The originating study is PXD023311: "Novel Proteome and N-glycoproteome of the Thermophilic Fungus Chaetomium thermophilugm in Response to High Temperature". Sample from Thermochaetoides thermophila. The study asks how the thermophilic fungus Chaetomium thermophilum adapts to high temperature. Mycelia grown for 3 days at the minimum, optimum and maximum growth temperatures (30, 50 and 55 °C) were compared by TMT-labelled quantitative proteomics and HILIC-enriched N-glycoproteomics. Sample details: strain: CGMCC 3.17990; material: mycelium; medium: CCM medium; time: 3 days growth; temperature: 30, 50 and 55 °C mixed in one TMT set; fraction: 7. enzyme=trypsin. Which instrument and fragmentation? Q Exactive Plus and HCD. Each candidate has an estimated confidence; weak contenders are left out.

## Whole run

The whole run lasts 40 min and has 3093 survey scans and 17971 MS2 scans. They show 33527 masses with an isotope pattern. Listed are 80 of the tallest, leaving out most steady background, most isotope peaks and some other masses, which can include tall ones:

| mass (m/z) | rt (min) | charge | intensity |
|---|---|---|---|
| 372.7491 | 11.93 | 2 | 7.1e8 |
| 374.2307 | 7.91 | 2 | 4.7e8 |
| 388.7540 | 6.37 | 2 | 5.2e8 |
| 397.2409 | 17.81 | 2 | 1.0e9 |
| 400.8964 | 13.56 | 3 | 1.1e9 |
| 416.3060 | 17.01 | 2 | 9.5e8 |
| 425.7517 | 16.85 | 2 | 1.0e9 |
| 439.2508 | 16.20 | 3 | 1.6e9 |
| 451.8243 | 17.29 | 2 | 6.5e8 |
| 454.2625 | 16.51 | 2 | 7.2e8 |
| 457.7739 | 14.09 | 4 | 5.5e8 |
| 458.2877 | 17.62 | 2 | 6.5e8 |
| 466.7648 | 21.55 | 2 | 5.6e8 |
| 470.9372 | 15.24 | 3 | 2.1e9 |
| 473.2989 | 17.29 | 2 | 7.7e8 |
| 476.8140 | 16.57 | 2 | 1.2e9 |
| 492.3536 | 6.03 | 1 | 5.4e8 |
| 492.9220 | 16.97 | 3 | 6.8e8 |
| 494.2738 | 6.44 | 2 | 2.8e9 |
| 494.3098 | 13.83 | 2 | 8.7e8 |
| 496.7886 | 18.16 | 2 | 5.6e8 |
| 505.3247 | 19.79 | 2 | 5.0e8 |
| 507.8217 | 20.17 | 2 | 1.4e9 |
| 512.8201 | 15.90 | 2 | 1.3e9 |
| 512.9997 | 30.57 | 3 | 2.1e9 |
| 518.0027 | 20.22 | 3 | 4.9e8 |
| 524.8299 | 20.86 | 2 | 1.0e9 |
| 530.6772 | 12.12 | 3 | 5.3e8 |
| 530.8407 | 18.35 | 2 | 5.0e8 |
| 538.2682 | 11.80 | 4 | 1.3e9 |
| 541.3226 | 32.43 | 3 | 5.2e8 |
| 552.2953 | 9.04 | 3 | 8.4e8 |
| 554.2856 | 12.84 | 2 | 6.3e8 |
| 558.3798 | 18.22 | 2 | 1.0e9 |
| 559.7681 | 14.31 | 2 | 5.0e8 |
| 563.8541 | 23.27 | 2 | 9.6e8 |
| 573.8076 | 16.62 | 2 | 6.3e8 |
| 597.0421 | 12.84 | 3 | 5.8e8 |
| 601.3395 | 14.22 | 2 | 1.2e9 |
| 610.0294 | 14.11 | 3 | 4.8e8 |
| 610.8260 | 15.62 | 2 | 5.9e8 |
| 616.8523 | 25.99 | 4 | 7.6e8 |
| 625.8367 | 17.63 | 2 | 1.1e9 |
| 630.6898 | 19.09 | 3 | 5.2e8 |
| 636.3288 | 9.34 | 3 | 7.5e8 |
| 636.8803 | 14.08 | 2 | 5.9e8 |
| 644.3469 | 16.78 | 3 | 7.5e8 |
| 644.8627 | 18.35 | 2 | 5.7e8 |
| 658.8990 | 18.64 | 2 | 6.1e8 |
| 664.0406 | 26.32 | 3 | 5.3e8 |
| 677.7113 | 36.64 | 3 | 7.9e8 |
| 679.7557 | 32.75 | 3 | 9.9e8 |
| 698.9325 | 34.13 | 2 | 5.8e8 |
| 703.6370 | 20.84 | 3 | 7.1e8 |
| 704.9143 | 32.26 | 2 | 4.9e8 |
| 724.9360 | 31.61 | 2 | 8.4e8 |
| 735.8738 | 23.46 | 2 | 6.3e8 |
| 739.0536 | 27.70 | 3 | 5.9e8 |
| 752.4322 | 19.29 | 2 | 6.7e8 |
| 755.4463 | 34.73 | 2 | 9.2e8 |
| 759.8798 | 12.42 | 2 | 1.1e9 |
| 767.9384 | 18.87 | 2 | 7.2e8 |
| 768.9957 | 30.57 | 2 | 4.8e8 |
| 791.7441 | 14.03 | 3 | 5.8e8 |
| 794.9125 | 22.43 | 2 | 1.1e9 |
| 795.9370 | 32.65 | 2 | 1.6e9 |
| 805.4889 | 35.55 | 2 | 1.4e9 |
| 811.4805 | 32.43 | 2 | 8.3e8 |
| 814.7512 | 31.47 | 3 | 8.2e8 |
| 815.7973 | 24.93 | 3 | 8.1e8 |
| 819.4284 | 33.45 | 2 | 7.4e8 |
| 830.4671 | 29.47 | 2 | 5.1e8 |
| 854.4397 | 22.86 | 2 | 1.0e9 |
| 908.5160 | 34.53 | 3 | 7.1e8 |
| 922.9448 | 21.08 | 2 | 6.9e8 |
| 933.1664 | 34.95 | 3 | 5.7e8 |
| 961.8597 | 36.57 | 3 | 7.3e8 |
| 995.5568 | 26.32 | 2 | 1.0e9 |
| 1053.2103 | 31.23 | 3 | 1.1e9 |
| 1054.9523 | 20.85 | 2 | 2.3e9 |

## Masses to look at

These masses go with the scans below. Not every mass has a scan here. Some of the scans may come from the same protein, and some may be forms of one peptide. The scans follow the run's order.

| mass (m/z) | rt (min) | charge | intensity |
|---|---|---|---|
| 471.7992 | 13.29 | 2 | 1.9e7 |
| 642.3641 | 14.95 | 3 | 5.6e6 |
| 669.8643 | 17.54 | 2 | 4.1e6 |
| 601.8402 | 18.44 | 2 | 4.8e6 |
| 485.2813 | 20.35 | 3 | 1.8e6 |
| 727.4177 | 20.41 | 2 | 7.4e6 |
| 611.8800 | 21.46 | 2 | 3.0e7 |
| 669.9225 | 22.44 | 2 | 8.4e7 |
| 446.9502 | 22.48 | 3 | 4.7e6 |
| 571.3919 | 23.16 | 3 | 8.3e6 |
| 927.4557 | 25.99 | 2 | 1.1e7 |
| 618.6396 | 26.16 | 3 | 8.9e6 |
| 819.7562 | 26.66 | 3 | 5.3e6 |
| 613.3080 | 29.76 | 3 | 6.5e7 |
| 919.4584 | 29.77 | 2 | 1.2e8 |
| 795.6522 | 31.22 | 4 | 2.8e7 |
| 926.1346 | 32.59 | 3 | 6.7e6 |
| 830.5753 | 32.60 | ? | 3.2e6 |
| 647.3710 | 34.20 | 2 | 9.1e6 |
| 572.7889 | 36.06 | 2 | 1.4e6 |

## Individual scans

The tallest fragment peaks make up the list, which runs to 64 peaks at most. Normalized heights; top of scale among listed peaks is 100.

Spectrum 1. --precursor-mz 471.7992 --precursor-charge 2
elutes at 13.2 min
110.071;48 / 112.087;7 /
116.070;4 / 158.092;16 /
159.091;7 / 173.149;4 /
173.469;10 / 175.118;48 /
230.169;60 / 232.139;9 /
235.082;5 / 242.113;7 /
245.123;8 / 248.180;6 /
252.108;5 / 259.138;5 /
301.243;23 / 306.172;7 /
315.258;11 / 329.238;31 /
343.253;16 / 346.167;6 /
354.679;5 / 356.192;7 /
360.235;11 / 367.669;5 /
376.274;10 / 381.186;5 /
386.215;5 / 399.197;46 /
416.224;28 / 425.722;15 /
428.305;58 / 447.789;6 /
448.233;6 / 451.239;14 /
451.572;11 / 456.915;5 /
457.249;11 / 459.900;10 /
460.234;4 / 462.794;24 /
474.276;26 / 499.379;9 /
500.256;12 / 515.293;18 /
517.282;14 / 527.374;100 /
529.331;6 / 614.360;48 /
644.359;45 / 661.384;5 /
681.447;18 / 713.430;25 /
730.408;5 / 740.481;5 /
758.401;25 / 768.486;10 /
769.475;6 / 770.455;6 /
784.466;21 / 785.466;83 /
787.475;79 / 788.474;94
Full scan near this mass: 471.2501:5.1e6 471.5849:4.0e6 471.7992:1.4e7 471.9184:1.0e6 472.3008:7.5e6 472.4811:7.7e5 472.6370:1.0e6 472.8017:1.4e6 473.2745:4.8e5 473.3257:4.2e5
Best hit: (+229.16)-VVVPGSR
Assignment confidence: 98%
Peak labels: 175.118 = y1, 416.224 = y4, 515.293 = y5, 614.360 = y6, 329.238 = b1, 428.305 = b2, 527.374 = b3, 681.447 = b5, 768.486 = b6, 158.092 = y1-NH3, 245.123 = y2-NH3, 399.197 = y4-NH3, 301.243 = a1, 499.379 = a3, 740.481 = a6, 462.794 = prec-H2O^2, 242.113 = PGS internal, 112.087 = imm(R-NH3), 230.169 = cleaved tag

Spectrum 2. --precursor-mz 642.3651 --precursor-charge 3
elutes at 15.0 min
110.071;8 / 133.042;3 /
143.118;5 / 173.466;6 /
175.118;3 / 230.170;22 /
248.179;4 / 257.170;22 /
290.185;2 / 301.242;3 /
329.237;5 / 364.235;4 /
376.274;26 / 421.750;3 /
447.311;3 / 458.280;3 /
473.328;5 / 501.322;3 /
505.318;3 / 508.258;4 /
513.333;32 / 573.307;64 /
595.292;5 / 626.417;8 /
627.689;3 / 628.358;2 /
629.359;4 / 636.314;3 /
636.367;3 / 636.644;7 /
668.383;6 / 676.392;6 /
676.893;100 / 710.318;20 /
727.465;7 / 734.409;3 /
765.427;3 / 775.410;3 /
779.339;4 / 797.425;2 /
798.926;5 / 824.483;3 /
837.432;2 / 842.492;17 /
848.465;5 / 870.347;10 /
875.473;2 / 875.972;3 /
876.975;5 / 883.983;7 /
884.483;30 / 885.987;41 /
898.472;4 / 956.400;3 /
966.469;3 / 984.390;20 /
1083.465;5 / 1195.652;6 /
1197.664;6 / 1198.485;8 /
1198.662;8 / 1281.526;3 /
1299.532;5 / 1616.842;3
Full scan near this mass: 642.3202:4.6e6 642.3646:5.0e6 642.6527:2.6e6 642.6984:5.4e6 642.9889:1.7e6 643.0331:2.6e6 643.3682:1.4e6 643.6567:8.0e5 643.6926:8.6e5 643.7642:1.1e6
Best hit: (+229.16)-VEDPK(+229.16)TEYEK(+229.16)
Assignment confidence: 99%
Peak labels: 376.274 = y1, 505.318 = y2, 668.383 = y3, 797.425 = y4, 898.472 = y5, 628.358 = y6^2, 676.893 = y7^2, 734.409 = y8^2, 798.926 = y9^2, 329.237 = b1, 458.280 = b2, 573.307 = b3, 629.359 = b7^2, 775.410 = b9^2, 301.242 = a1, 636.367 = prec-H2O^3, 848.465 = PK(+229.16)TEY internal, 230.170 = cleaved tag
Apparently also in the isolation window: (+229.16)-DYSDC(+57.02)NVDTLHK(+229.16)/3 at m/z 642.32, with 508.258 = b2, 513.333 = y2, 595.292 = b3, 626.417 = y3, 710.318 = b4, 727.465 = y4, 842.492 = y5, 870.347 = b5, 984.390 = b6, 1083.465 = b7, 1198.485 = b8, 1299.532 = b9

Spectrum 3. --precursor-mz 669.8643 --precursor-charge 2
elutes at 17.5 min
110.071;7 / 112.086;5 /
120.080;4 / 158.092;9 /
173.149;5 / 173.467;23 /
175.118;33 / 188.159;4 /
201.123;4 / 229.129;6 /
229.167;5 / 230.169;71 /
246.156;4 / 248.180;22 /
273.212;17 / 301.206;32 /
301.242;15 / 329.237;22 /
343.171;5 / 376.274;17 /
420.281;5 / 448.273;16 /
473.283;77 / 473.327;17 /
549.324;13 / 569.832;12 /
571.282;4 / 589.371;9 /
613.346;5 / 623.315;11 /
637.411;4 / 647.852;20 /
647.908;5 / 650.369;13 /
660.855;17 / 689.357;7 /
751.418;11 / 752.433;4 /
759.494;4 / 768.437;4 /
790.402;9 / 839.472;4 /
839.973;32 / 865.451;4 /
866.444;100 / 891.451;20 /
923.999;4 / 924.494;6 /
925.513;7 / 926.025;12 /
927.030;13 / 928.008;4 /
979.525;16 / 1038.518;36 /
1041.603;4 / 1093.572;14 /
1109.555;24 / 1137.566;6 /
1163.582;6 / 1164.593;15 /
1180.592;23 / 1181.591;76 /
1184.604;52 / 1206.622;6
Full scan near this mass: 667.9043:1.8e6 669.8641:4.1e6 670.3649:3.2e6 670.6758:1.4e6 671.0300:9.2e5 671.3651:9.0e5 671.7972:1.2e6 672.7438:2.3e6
Best hit: (+229.16)-AFTTTDLNAR
Assignment confidence: 99%
Peak labels: 175.118 = y1, 246.156 = y2, 473.283 = y4, 689.357 = y6, 790.402 = y7, 891.451 = y8, 1038.518 = y9, 301.206 = b1, 448.273 = b2, 549.324 = b3, 650.369 = b4, 751.418 = b5, 866.444 = b6, 979.525 = b7, 1093.572 = b8, 158.092 = y1-NH3, 229.129 = y2-NH3, 343.171 = y3-NH3, 571.282 = y5-NH3, 273.212 = a1, 420.281 = a2, 660.855 = prec-H2O^2, 112.086 = imm(R-NH3), 120.080 = imm(F), 230.169 = cleaved tag

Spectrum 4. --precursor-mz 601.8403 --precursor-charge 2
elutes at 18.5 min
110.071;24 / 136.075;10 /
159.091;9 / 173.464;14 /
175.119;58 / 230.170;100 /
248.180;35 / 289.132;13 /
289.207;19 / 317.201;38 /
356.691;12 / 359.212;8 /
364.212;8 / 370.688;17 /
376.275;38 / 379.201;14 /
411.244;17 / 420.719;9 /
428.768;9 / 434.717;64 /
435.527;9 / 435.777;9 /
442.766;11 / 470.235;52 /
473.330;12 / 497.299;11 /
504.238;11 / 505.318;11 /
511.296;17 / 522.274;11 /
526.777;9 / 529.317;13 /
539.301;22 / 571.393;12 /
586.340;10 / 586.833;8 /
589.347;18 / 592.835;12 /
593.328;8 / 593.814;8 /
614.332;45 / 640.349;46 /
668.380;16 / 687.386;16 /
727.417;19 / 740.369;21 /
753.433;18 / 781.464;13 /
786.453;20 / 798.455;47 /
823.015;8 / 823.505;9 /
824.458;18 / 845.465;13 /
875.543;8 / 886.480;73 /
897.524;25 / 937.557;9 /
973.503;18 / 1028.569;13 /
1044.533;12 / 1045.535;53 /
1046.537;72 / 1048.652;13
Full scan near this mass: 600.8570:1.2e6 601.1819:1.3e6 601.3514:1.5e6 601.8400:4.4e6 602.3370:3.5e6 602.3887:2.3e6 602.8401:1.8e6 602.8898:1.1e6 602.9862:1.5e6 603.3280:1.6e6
Best hit: (+229.16)-SPAEIAVMR
Assignment confidence: 99%
Peak labels: 175.119 = y1, 589.347 = y5, 886.480 = y8, 317.201 = b1, 614.332 = b4, 727.417 = b5, 798.455 = b6, 897.524 = b7, 1028.569 = b8, 289.132 = y2-NH3, 289.207 = a1, 586.340 = a4, 592.835 = prec-H2O^2, 593.328 = prec-NH3^2, 230.170 = cleaved tag

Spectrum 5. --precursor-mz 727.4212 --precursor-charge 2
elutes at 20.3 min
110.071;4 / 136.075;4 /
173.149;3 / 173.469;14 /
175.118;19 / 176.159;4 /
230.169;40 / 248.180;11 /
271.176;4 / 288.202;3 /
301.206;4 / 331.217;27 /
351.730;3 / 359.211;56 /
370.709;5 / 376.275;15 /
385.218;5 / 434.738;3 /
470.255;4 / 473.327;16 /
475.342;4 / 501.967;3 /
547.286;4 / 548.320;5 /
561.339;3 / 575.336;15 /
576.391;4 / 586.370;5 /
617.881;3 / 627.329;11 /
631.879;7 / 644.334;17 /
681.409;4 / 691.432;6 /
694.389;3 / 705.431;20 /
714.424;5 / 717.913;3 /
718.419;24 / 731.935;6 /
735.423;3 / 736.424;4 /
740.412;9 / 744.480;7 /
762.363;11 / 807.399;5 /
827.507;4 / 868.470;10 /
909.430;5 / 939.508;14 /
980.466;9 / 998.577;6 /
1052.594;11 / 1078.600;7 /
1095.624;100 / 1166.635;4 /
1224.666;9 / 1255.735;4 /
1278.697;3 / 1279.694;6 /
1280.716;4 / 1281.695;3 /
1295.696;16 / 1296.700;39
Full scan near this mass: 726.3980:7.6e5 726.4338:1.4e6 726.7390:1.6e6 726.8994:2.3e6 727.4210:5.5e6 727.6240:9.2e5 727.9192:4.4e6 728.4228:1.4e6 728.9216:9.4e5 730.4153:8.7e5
Best hit: (+229.16)-EPGNLQAINLR
Assignment confidence: 99%
Peak labels: 175.118 = y1, 288.202 = y2, 586.370 = y5, 714.424 = y6, 827.507 = y7, 998.577 = y9, 1095.624 = y10, 548.320 = y10^2, 359.211 = b1, 627.329 = b4, 740.412 = b5, 868.470 = b6, 939.508 = b7, 1052.594 = b8, 1166.635 = b9, 271.176 = y2-NH3, 385.218 = y3-NH3, 1078.600 = y10-NH3, 331.217 = a1, 718.419 = prec-H2O^2, 230.169 = cleaved tag
Apparently also in the isolation window: (+229.16)-AASMGDFAPK(+229.16)/2 at m/z 726.90, with 376.275 = y1, 473.327 = y2, 691.432 = y4, 762.363 = b6, 909.430 = b7, 980.466 = b8

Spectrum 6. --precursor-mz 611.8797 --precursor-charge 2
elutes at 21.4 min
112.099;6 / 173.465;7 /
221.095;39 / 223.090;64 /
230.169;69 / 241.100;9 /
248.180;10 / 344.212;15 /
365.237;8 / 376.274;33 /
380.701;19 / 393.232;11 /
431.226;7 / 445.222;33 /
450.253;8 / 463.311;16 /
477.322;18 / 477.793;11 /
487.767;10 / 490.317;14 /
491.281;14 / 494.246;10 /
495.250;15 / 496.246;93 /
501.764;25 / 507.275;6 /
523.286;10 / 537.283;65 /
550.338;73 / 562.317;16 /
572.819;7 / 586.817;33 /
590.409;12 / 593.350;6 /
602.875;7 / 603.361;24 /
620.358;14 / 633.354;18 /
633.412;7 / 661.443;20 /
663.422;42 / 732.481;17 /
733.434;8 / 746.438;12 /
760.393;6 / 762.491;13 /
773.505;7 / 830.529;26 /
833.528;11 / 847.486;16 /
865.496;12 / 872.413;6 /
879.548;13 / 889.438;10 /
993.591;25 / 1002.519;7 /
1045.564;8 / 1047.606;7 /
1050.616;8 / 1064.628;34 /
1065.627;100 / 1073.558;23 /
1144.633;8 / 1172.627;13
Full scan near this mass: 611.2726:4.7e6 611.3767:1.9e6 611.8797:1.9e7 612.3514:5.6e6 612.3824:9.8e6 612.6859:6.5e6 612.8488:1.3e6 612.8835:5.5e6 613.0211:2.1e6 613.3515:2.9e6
Best hit: (+229.16)-NFAALTK(+229.16)
Assignment confidence: 99%
Peak labels: 376.274 = y1, 477.322 = y2, 590.409 = y3, 661.443 = y4, 732.481 = y5, 879.548 = y6, 344.212 = b1, 491.281 = b2, 562.317 = b3, 633.354 = b4, 746.438 = b5, 847.486 = b6, 602.875 = prec-H2O^2, 603.361 = prec-NH3^2, 230.169 = cleaved tag

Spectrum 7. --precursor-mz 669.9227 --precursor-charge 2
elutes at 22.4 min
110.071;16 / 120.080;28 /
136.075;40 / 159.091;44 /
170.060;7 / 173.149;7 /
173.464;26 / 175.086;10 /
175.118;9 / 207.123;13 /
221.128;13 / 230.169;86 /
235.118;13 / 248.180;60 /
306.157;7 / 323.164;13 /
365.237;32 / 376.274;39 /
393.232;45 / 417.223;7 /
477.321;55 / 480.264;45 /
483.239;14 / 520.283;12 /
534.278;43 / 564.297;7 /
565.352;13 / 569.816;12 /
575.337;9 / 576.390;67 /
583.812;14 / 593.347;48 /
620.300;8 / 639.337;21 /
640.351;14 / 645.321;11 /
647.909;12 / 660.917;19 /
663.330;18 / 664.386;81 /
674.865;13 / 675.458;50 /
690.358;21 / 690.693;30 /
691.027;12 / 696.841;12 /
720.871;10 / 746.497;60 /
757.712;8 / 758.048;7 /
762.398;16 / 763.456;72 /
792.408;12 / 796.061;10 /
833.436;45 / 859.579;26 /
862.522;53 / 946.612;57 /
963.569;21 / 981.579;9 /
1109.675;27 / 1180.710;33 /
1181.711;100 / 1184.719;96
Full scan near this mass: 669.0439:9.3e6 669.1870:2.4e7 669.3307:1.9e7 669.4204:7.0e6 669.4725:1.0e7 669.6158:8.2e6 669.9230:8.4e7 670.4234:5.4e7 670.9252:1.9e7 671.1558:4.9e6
Best hit: (+229.16)-YSLAVVTK(+229.16)
Assignment confidence: 99%
Peak labels: 376.274 = y1, 477.321 = y2, 576.390 = y3, 675.458 = y4, 746.497 = y5, 859.579 = y6, 946.612 = y7, 393.232 = b1, 480.264 = b2, 593.347 = b3, 664.386 = b4, 763.456 = b5, 862.522 = b6, 963.569 = b7, 575.337 = b3-H2O, 365.237 = a1, 565.352 = a3, 660.917 = prec-H2O^2, 136.075 = imm(Y), 230.169 = cleaved tag

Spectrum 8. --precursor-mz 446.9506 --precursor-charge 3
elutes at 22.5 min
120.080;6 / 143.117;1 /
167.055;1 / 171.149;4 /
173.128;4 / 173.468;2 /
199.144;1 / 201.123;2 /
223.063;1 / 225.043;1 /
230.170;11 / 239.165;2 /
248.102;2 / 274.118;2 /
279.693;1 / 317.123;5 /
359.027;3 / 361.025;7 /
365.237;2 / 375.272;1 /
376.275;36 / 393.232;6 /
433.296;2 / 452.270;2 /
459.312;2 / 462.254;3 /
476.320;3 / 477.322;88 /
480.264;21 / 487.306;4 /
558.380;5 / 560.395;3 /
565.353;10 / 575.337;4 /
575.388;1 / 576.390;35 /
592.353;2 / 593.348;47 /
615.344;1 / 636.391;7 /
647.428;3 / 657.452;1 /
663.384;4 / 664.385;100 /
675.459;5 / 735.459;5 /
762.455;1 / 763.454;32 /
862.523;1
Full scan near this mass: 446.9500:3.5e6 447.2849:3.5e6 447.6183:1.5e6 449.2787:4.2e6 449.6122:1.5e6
Same neutral mass as scan 7, at another charge and at about the same time. Shared peaks include that scan's b3, b4, b5, b6, y1, y2, y3 and y4.
Best hit: (+229.16)-YSLAVVTK(+229.16)
Assignment confidence: 99%
Peak labels: 376.275 = y1, 477.322 = y2, 239.165 = y2^2, 576.390 = y3, 675.459 = y4, 393.232 = b1, 480.264 = b2, 593.348 = b3, 664.385 = b4, 763.454 = b5, 862.523 = b6, 459.312 = y2-H2O, 558.380 = y3-H2O, 279.693 = y3-H2O^2, 657.452 = y4-H2O, 462.254 = b2-H2O, 575.337 = b3-H2O, 365.237 = a1, 452.270 = a2, 565.353 = a3, 636.391 = a4, 735.459 = a5, 171.149 = VV-CO internal, 173.128 = SL-CO internal, 199.144 = VV internal, 201.123 = SL internal, 230.170 = cleaved tag

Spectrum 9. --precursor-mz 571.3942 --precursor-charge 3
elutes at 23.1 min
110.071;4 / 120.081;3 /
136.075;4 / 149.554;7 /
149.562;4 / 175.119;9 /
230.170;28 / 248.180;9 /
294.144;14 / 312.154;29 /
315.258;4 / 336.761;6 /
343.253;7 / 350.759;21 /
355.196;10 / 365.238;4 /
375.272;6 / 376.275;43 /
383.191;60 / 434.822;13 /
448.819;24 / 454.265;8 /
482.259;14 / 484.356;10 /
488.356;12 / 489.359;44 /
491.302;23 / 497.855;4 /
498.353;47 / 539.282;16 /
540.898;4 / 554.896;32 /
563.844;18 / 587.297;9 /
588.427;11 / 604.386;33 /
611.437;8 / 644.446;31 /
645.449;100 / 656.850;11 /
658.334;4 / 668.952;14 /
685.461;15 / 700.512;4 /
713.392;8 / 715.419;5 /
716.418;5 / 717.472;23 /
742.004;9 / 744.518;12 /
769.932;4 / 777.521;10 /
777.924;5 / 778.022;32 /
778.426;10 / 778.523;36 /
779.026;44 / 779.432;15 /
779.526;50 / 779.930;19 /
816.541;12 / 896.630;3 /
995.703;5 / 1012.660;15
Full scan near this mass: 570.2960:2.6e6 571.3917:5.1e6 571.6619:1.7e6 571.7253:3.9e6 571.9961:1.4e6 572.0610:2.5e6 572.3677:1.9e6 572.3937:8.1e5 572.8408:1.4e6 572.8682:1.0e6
Best hit: (+229.16)-IK(+229.16)PVVIIN(+0.98)K(+229.16)
Assignment confidence: 99%
Peak labels: 376.275 = y1, 491.302 = y2, 604.386 = y3, 717.472 = y4, 816.541 = y5, 1012.660 = y7, 685.461 = y8^2, 343.253 = b1, 700.512 = b2, 350.759 = b2^2, 896.630 = b4, 448.819 = b4^2, 995.703 = b5, 498.353 = b5^2, 554.896 = b6^2, 611.437 = b7^2, 668.952 = b8^2, 315.258 = a1, 230.170 = cleaved tag

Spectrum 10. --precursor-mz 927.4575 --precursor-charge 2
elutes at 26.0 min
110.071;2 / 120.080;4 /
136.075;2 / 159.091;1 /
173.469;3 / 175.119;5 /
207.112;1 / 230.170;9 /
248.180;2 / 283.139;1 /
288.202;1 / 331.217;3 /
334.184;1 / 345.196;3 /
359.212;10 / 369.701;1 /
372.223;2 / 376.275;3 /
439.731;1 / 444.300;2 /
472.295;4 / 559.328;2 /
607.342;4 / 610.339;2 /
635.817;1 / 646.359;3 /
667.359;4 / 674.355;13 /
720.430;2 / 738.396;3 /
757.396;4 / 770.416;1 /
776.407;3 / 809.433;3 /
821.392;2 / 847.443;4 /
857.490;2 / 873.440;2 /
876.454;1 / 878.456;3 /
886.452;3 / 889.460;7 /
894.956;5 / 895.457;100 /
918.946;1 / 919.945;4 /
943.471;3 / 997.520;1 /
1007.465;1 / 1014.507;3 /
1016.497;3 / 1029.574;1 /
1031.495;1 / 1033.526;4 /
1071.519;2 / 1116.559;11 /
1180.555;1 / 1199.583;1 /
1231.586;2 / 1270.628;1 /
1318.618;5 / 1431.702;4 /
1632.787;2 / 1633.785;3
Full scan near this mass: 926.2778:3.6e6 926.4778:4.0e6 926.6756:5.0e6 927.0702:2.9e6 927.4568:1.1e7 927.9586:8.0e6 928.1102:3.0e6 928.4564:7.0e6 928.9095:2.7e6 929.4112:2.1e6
Best hit: (+229.16)-EISDM(+15.99)WAGQAMTLR
Assignment confidence: 99%
Peak labels: 175.119 = y1, 288.202 = y2, 776.407 = y7, 847.443 = y8, 1033.526 = y9, 1180.555 = y10, 359.212 = b1, 472.295 = b2, 559.328 = b3, 674.355 = b4, 821.392 = b5, 1007.465 = b6, 372.223 = y3-NH3, 1016.497 = y9-NH3, 1116.559 = y10-CH4SO, 1231.586 = y11-CH4SO, 1318.618 = y12-CH4SO, 1431.702 = y13-CH4SO, 757.396 = b5-CH4SO, 943.471 = b6-CH4SO, 1014.507 = b7-CH4SO, 1199.583 = b9-CH4SO, 1270.628 = b10-CH4SO, 331.217 = a1, 444.300 = a2, 646.359 = a4, 895.457 = prec-CH4SO^2, 918.946 = prec-NH3^2, 159.091 = imm(W), 230.170 = cleaved tag

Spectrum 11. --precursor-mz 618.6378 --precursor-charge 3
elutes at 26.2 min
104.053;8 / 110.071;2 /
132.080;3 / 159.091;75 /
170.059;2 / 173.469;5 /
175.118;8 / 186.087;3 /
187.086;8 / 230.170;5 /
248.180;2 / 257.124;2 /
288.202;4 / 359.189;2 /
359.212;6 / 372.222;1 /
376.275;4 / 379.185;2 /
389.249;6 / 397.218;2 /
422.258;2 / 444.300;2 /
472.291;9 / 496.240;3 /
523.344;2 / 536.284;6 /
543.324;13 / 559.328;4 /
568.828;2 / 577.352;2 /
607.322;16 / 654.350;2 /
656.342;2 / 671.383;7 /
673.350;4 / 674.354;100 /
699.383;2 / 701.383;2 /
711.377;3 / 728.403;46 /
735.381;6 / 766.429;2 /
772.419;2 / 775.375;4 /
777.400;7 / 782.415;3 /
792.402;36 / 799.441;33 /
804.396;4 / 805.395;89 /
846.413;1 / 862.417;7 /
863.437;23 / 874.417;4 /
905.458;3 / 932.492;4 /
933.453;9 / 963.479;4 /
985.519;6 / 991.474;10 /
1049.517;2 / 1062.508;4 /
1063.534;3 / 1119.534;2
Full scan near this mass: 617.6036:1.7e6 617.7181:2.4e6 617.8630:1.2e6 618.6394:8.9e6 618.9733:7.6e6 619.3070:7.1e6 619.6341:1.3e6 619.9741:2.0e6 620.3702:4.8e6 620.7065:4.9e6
The same neutral mass as scan 10, at another charge and at about the same time. A modification may sit on another residue here, which would move the fragments between the two sites. Recurring here: scan 10's b1, b2, b3, b4, y1 and y2.
Best hit: (+229.16)-EISDMWAGQAM(+15.99)TLR
Assignment confidence: 99%
Peak labels: 175.118 = y1, 288.202 = y2, 389.249 = y3, 536.284 = y4, 607.322 = y5, 735.381 = y6, 792.402 = y7, 863.437 = y8, 1049.517 = y9, 359.212 = b1, 472.291 = b2, 559.328 = b3, 674.354 = b4, 805.395 = b5, 991.474 = b6, 1062.508 = b7, 1119.534 = b8, 372.222 = y3-NH3, 543.324 = y5-CH4SO, 671.383 = y6-CH4SO, 359.189 = y6-H2O^2, 728.403 = y7-CH4SO, 775.375 = y7-NH3, 799.441 = y8-CH4SO, 846.413 = y8-NH3, 985.519 = y9-CH4SO, 656.342 = b4-H2O, 444.300 = a2, 777.400 = a5, 963.479 = a6, 186.087 = GQ internal, 257.124 = AGQ internal, 104.053 = imm(M), 159.091 = imm(W), 230.170 = cleaved tag

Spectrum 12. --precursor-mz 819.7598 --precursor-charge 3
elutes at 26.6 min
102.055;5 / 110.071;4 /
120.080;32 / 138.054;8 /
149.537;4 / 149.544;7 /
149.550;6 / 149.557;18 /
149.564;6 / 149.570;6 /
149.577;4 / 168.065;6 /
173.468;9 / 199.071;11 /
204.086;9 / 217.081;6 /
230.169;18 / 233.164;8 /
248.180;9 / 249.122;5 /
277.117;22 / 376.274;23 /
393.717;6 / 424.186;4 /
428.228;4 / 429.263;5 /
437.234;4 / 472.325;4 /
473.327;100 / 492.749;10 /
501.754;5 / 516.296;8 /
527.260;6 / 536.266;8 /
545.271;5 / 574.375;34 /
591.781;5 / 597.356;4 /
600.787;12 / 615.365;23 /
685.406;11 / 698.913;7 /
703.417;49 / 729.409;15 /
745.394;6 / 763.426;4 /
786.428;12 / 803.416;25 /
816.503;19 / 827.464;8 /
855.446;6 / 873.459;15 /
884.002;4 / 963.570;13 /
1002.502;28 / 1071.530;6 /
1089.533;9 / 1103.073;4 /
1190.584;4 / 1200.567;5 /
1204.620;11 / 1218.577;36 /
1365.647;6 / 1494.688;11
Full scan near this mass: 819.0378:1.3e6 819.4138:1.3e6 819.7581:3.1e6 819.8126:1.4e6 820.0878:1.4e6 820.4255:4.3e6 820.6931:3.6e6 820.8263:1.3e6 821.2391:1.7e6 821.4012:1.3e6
Best hit: (+229.16)-AQSVNGSESEFEFIETPK(+229.16)
Assignment confidence: 90%
Peak labels: 376.274 = y1, 473.327 = y2, 574.375 = y3, 703.417 = y4, 816.503 = y5, 963.570 = y6, 429.263 = b2, 516.296 = b3, 615.365 = b4, 729.409 = b5, 786.428 = b6, 873.459 = b7, 1002.502 = b8, 1089.533 = b9, 1218.577 = b10, 1365.647 = b11, 1494.688 = b12, 685.406 = y4-H2O, 597.356 = b4-H2O, 855.446 = b7-H2O, 1071.530 = b9-H2O, 1200.567 = b10-H2O, 1190.584 = a10, 199.071 = SE-H2O internal, 217.081 = SE internal, 249.122 = EF-CO internal, 277.117 = EF internal, 424.186 = FEF internal, 102.055 = imm(E), 120.080 = imm(F), 230.169 = cleaved tag

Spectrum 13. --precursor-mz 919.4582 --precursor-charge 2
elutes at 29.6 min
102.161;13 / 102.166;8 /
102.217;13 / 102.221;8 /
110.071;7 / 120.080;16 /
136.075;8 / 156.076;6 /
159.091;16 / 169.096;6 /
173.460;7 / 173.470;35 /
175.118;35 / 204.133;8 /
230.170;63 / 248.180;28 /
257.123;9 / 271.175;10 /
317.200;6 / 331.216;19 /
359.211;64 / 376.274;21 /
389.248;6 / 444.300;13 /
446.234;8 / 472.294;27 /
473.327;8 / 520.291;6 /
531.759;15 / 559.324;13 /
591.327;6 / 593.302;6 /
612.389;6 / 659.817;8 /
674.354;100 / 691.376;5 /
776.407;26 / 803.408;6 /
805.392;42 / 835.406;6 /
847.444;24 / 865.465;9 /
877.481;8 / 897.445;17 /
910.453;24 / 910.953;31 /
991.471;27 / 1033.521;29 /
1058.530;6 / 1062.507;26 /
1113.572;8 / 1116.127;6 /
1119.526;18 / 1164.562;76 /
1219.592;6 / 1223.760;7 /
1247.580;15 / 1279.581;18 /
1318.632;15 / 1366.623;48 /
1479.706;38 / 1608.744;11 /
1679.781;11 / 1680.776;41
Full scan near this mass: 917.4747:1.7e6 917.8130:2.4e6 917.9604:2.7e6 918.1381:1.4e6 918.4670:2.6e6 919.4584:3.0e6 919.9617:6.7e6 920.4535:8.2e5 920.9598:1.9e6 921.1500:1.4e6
Against scan 11, this peptide measures about 15.99 Da lighter. Recurring here: that scan's b3, b4, b5, b6, b7, b8, y1 and y3. Shifted by that mass: scan 11's y4 to 520.291, y5 to 591.327, y7 to 776.407, y8 to 847.444, y9 to 1033.521.
Best hit: (+229.16)-EISDMWAGQAMTLR
Assignment confidence: 99%
Peak labels: 175.118 = y1, 389.248 = y3, 520.291 = y4, 591.327 = y5, 776.407 = y7, 847.444 = y8, 1033.521 = y9, 1164.562 = y10, 1279.581 = y11, 1366.623 = y12, 1479.706 = y13, 359.211 = b1, 472.294 = b2, 559.324 = b3, 674.354 = b4, 805.392 = b5, 991.471 = b6, 1062.507 = b7, 1119.526 = b8, 1247.580 = b9, 1318.632 = b10, 271.175 = y2-NH3, 331.216 = a1, 444.300 = a2, 1219.592 = a9, 910.453 = prec-H2O^2, 910.953 = prec-NH3^2, 257.123 = AGQ internal, 159.091 = imm(W), 230.170 = cleaved tag

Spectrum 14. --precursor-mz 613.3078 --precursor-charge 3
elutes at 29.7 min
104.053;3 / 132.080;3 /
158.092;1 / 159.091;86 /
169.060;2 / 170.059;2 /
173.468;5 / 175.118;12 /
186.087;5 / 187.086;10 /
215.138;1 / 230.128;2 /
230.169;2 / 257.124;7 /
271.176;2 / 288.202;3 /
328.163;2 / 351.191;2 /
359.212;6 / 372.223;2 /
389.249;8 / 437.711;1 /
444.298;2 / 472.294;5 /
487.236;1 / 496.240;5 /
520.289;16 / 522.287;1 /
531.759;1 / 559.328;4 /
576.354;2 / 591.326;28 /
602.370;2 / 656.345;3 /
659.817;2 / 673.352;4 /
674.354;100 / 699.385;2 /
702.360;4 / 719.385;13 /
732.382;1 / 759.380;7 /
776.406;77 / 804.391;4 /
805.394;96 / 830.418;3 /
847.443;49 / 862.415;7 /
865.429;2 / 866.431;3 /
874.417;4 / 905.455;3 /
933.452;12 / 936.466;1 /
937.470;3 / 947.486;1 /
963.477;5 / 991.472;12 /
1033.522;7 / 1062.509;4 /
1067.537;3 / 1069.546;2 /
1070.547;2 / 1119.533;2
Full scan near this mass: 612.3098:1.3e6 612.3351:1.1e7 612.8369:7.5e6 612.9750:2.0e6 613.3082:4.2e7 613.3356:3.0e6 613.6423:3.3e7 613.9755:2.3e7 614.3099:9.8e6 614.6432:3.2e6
Same neutral mass as scan 13, in a different charge state and at about the same time. Shared peaks include that scan's b8, y1, y3, y4, y5, y7, y8 and y9.
Best hit: (+229.16)-EISDMWAGQAMTLR
Assignment confidence: 99%
Peak labels: 175.118 = y1, 288.202 = y2, 389.249 = y3, 520.289 = y4, 591.326 = y5, 719.385 = y6, 776.406 = y7, 847.443 = y8, 1033.522 = y9, 359.212 = b1, 472.294 = b2, 559.328 = b3, 674.354 = b4, 805.394 = b5, 991.472 = b6, 1062.509 = b7, 1119.533 = b8, 158.092 = y1-NH3, 271.176 = y2-NH3, 372.223 = y3-NH3, 702.360 = y6-NH3, 351.191 = y6-H2O^2, 759.380 = y7-NH3, 830.418 = y8-NH3, 656.345 = b4-H2O, 444.298 = a2, 963.477 = a6, 186.087 = GQ internal, 215.138 = TL internal, 257.124 = AGQ internal, 328.163 = AGQA internal, 104.053 = imm(M), 159.091 = imm(W), 230.169 = cleaved tag

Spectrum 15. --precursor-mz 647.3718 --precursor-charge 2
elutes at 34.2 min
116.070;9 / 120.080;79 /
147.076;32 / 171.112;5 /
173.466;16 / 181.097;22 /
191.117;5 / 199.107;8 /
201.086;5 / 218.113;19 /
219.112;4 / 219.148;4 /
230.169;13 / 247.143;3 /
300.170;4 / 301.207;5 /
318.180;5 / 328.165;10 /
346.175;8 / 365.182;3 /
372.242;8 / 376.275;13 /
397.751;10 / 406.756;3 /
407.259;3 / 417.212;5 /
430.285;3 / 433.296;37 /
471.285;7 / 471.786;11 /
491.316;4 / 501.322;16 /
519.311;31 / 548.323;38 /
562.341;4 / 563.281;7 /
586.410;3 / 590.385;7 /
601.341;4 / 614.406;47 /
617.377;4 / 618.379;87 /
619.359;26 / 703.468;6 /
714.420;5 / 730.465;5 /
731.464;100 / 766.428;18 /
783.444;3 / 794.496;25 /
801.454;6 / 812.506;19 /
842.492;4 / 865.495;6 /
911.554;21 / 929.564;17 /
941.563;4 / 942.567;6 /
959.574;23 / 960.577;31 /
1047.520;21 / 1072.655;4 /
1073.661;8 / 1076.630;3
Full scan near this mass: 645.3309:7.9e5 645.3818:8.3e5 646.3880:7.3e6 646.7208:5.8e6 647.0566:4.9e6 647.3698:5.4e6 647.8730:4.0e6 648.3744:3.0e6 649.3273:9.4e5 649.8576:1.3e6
Best hit: (+229.16)-AAFVLPTFAQ
Assignment confidence: 99%
Peak labels: 147.076 = y1, 218.113 = y2, 365.182 = y3, 563.281 = y5, 301.207 = b1, 372.242 = b2, 519.311 = b3, 618.379 = b4, 731.464 = b5, 929.564 = b7, 1076.630 = b8, 201.086 = y2-NH3, 911.554 = b7-H2O, 491.316 = a3, 590.385 = a4, 703.468 = a5, 171.112 = PT-CO internal, 181.097 = PT-H2O internal, 191.117 = AF-CO internal, 199.107 = PT internal, 219.112 = AF internal, 219.148 = FV-CO internal, 247.143 = FV internal, 318.180 = AFV internal, 328.165 = PTF-H2O internal, 346.175 = PTF internal, 417.212 = PTFA internal, 120.080 = imm(F), 230.169 = cleaved tag

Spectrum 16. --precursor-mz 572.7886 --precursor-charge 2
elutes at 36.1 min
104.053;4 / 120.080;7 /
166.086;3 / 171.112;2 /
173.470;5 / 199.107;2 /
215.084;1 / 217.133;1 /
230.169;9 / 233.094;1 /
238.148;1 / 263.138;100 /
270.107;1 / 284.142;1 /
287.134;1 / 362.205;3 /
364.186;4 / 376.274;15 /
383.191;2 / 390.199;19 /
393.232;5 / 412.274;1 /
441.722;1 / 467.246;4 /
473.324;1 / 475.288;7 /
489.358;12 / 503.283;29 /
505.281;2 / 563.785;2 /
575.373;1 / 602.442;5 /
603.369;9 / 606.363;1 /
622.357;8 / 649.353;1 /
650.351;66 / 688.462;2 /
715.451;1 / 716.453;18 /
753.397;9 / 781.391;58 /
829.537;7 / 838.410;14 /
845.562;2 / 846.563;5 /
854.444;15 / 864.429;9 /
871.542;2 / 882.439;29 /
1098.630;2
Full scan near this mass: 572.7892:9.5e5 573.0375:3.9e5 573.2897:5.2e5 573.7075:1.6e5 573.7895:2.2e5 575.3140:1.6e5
Best hit: (+229.16)-C(+57.02)LFMTPF
Assignment confidence: 99%
Peak labels: 166.086 = y1, 263.138 = y2, 364.186 = y3, 390.199 = b1, 503.283 = b2, 650.351 = b3, 781.391 = b4, 882.439 = b5, 864.429 = b5-H2O, 362.205 = a1, 475.288 = a2, 622.357 = a3, 753.397 = a4, 854.444 = a5, 563.785 = prec-H2O^2, 171.112 = TP-CO internal, 199.107 = TP internal, 215.084 = MT-H2O internal, 233.094 = MT internal, 104.053 = imm(M), 120.080 = imm(F), 230.169 = cleaved tag

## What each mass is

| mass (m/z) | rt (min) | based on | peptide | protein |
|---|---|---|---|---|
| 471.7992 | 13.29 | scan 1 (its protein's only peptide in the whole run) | (+229.16)-VVVPGSR | aromatic-amino-acid transaminase (G0SCM0) (rests on one peptide) |
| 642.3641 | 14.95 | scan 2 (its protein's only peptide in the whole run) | (+229.16)-VEDPK(+229.16)TEYEK(+229.16) | Phosphatidate cytidylyltransferase (G0SG19) (rests on one peptide) |
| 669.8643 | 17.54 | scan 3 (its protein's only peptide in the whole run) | (+229.16)-AFTTTDLNAR | Uncharacterized protein (G0SFF7) (rests on one peptide) |
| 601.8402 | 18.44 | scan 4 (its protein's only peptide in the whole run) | (+229.16)-SPAEIAVMR | Xaa-Pro aminopeptidase (G0SA15) (rests on one peptide) |
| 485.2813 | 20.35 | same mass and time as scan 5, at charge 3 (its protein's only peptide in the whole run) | (+229.16)-EPGNLQAINLR | Mitochondrial fission 1 protein (G0S8I4) (rests on one peptide) |
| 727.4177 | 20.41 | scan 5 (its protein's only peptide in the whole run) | (+229.16)-EPGNLQAINLR | Mitochondrial fission 1 protein (G0S8I4) (rests on one peptide) |
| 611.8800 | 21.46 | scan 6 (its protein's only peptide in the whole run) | (+229.16)-NFAALTK(+229.16) | Putative ubiquitin fusion degradation protein (G0RYC4) (rests on one peptide) |
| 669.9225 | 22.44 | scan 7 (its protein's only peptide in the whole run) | (+229.16)-YSLAVVTK(+229.16) | Proteasome subunit beta (G0RZP8) (rests on one peptide) |
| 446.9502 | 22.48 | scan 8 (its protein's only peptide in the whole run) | (+229.16)-YSLAVVTK(+229.16) | Proteasome subunit beta (G0RZP8) (rests on one peptide) |
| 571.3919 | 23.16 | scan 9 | (+229.16)-IK(+229.16)PVVIIN(+0.98)K(+229.16) | Elongation factor 2 (G0S5T7) |
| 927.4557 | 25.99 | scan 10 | (+229.16)-EISDM(+15.99)WAGQAMTLR | Spermidine synthase-like protein (G0SE62) |
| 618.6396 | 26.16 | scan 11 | (+229.16)-EISDMWAGQAM(+15.99)TLR | Spermidine synthase-like protein (G0SE62) |
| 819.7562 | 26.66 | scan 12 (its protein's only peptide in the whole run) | (+229.16)-AQSVNGSESEFEFIETPK(+229.16) | sphingolipid C(9)-methyltransferase (G0SFN1) (rests on one peptide) |
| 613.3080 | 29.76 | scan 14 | (+229.16)-EISDMWAGQAMTLR | Spermidine synthase-like protein (G0SE62) |
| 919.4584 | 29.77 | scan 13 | (+229.16)-EISDMWAGQAMTLR | Spermidine synthase-like protein (G0SE62) |
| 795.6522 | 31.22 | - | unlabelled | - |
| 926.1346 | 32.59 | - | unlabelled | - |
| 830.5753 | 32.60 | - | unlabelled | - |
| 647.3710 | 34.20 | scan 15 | (+229.16)-AAFVLPTFAQ | Spermidine synthase-like protein (G0SE62) |
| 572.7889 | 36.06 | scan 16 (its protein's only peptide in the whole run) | (+229.16)-C(+57.02)LFMTPF | Protein kinase domain-containing protein (G0S7N3) (rests on one peptide) |

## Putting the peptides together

- Scans 10, 11, 13, 14 and 15: 2 peptides of Spermidine synthase-like protein (CTHT_0062570, G0SE62, Chaetomium thermophilum). These scans cover residues 19-32 and 282-291 of its 296 residues.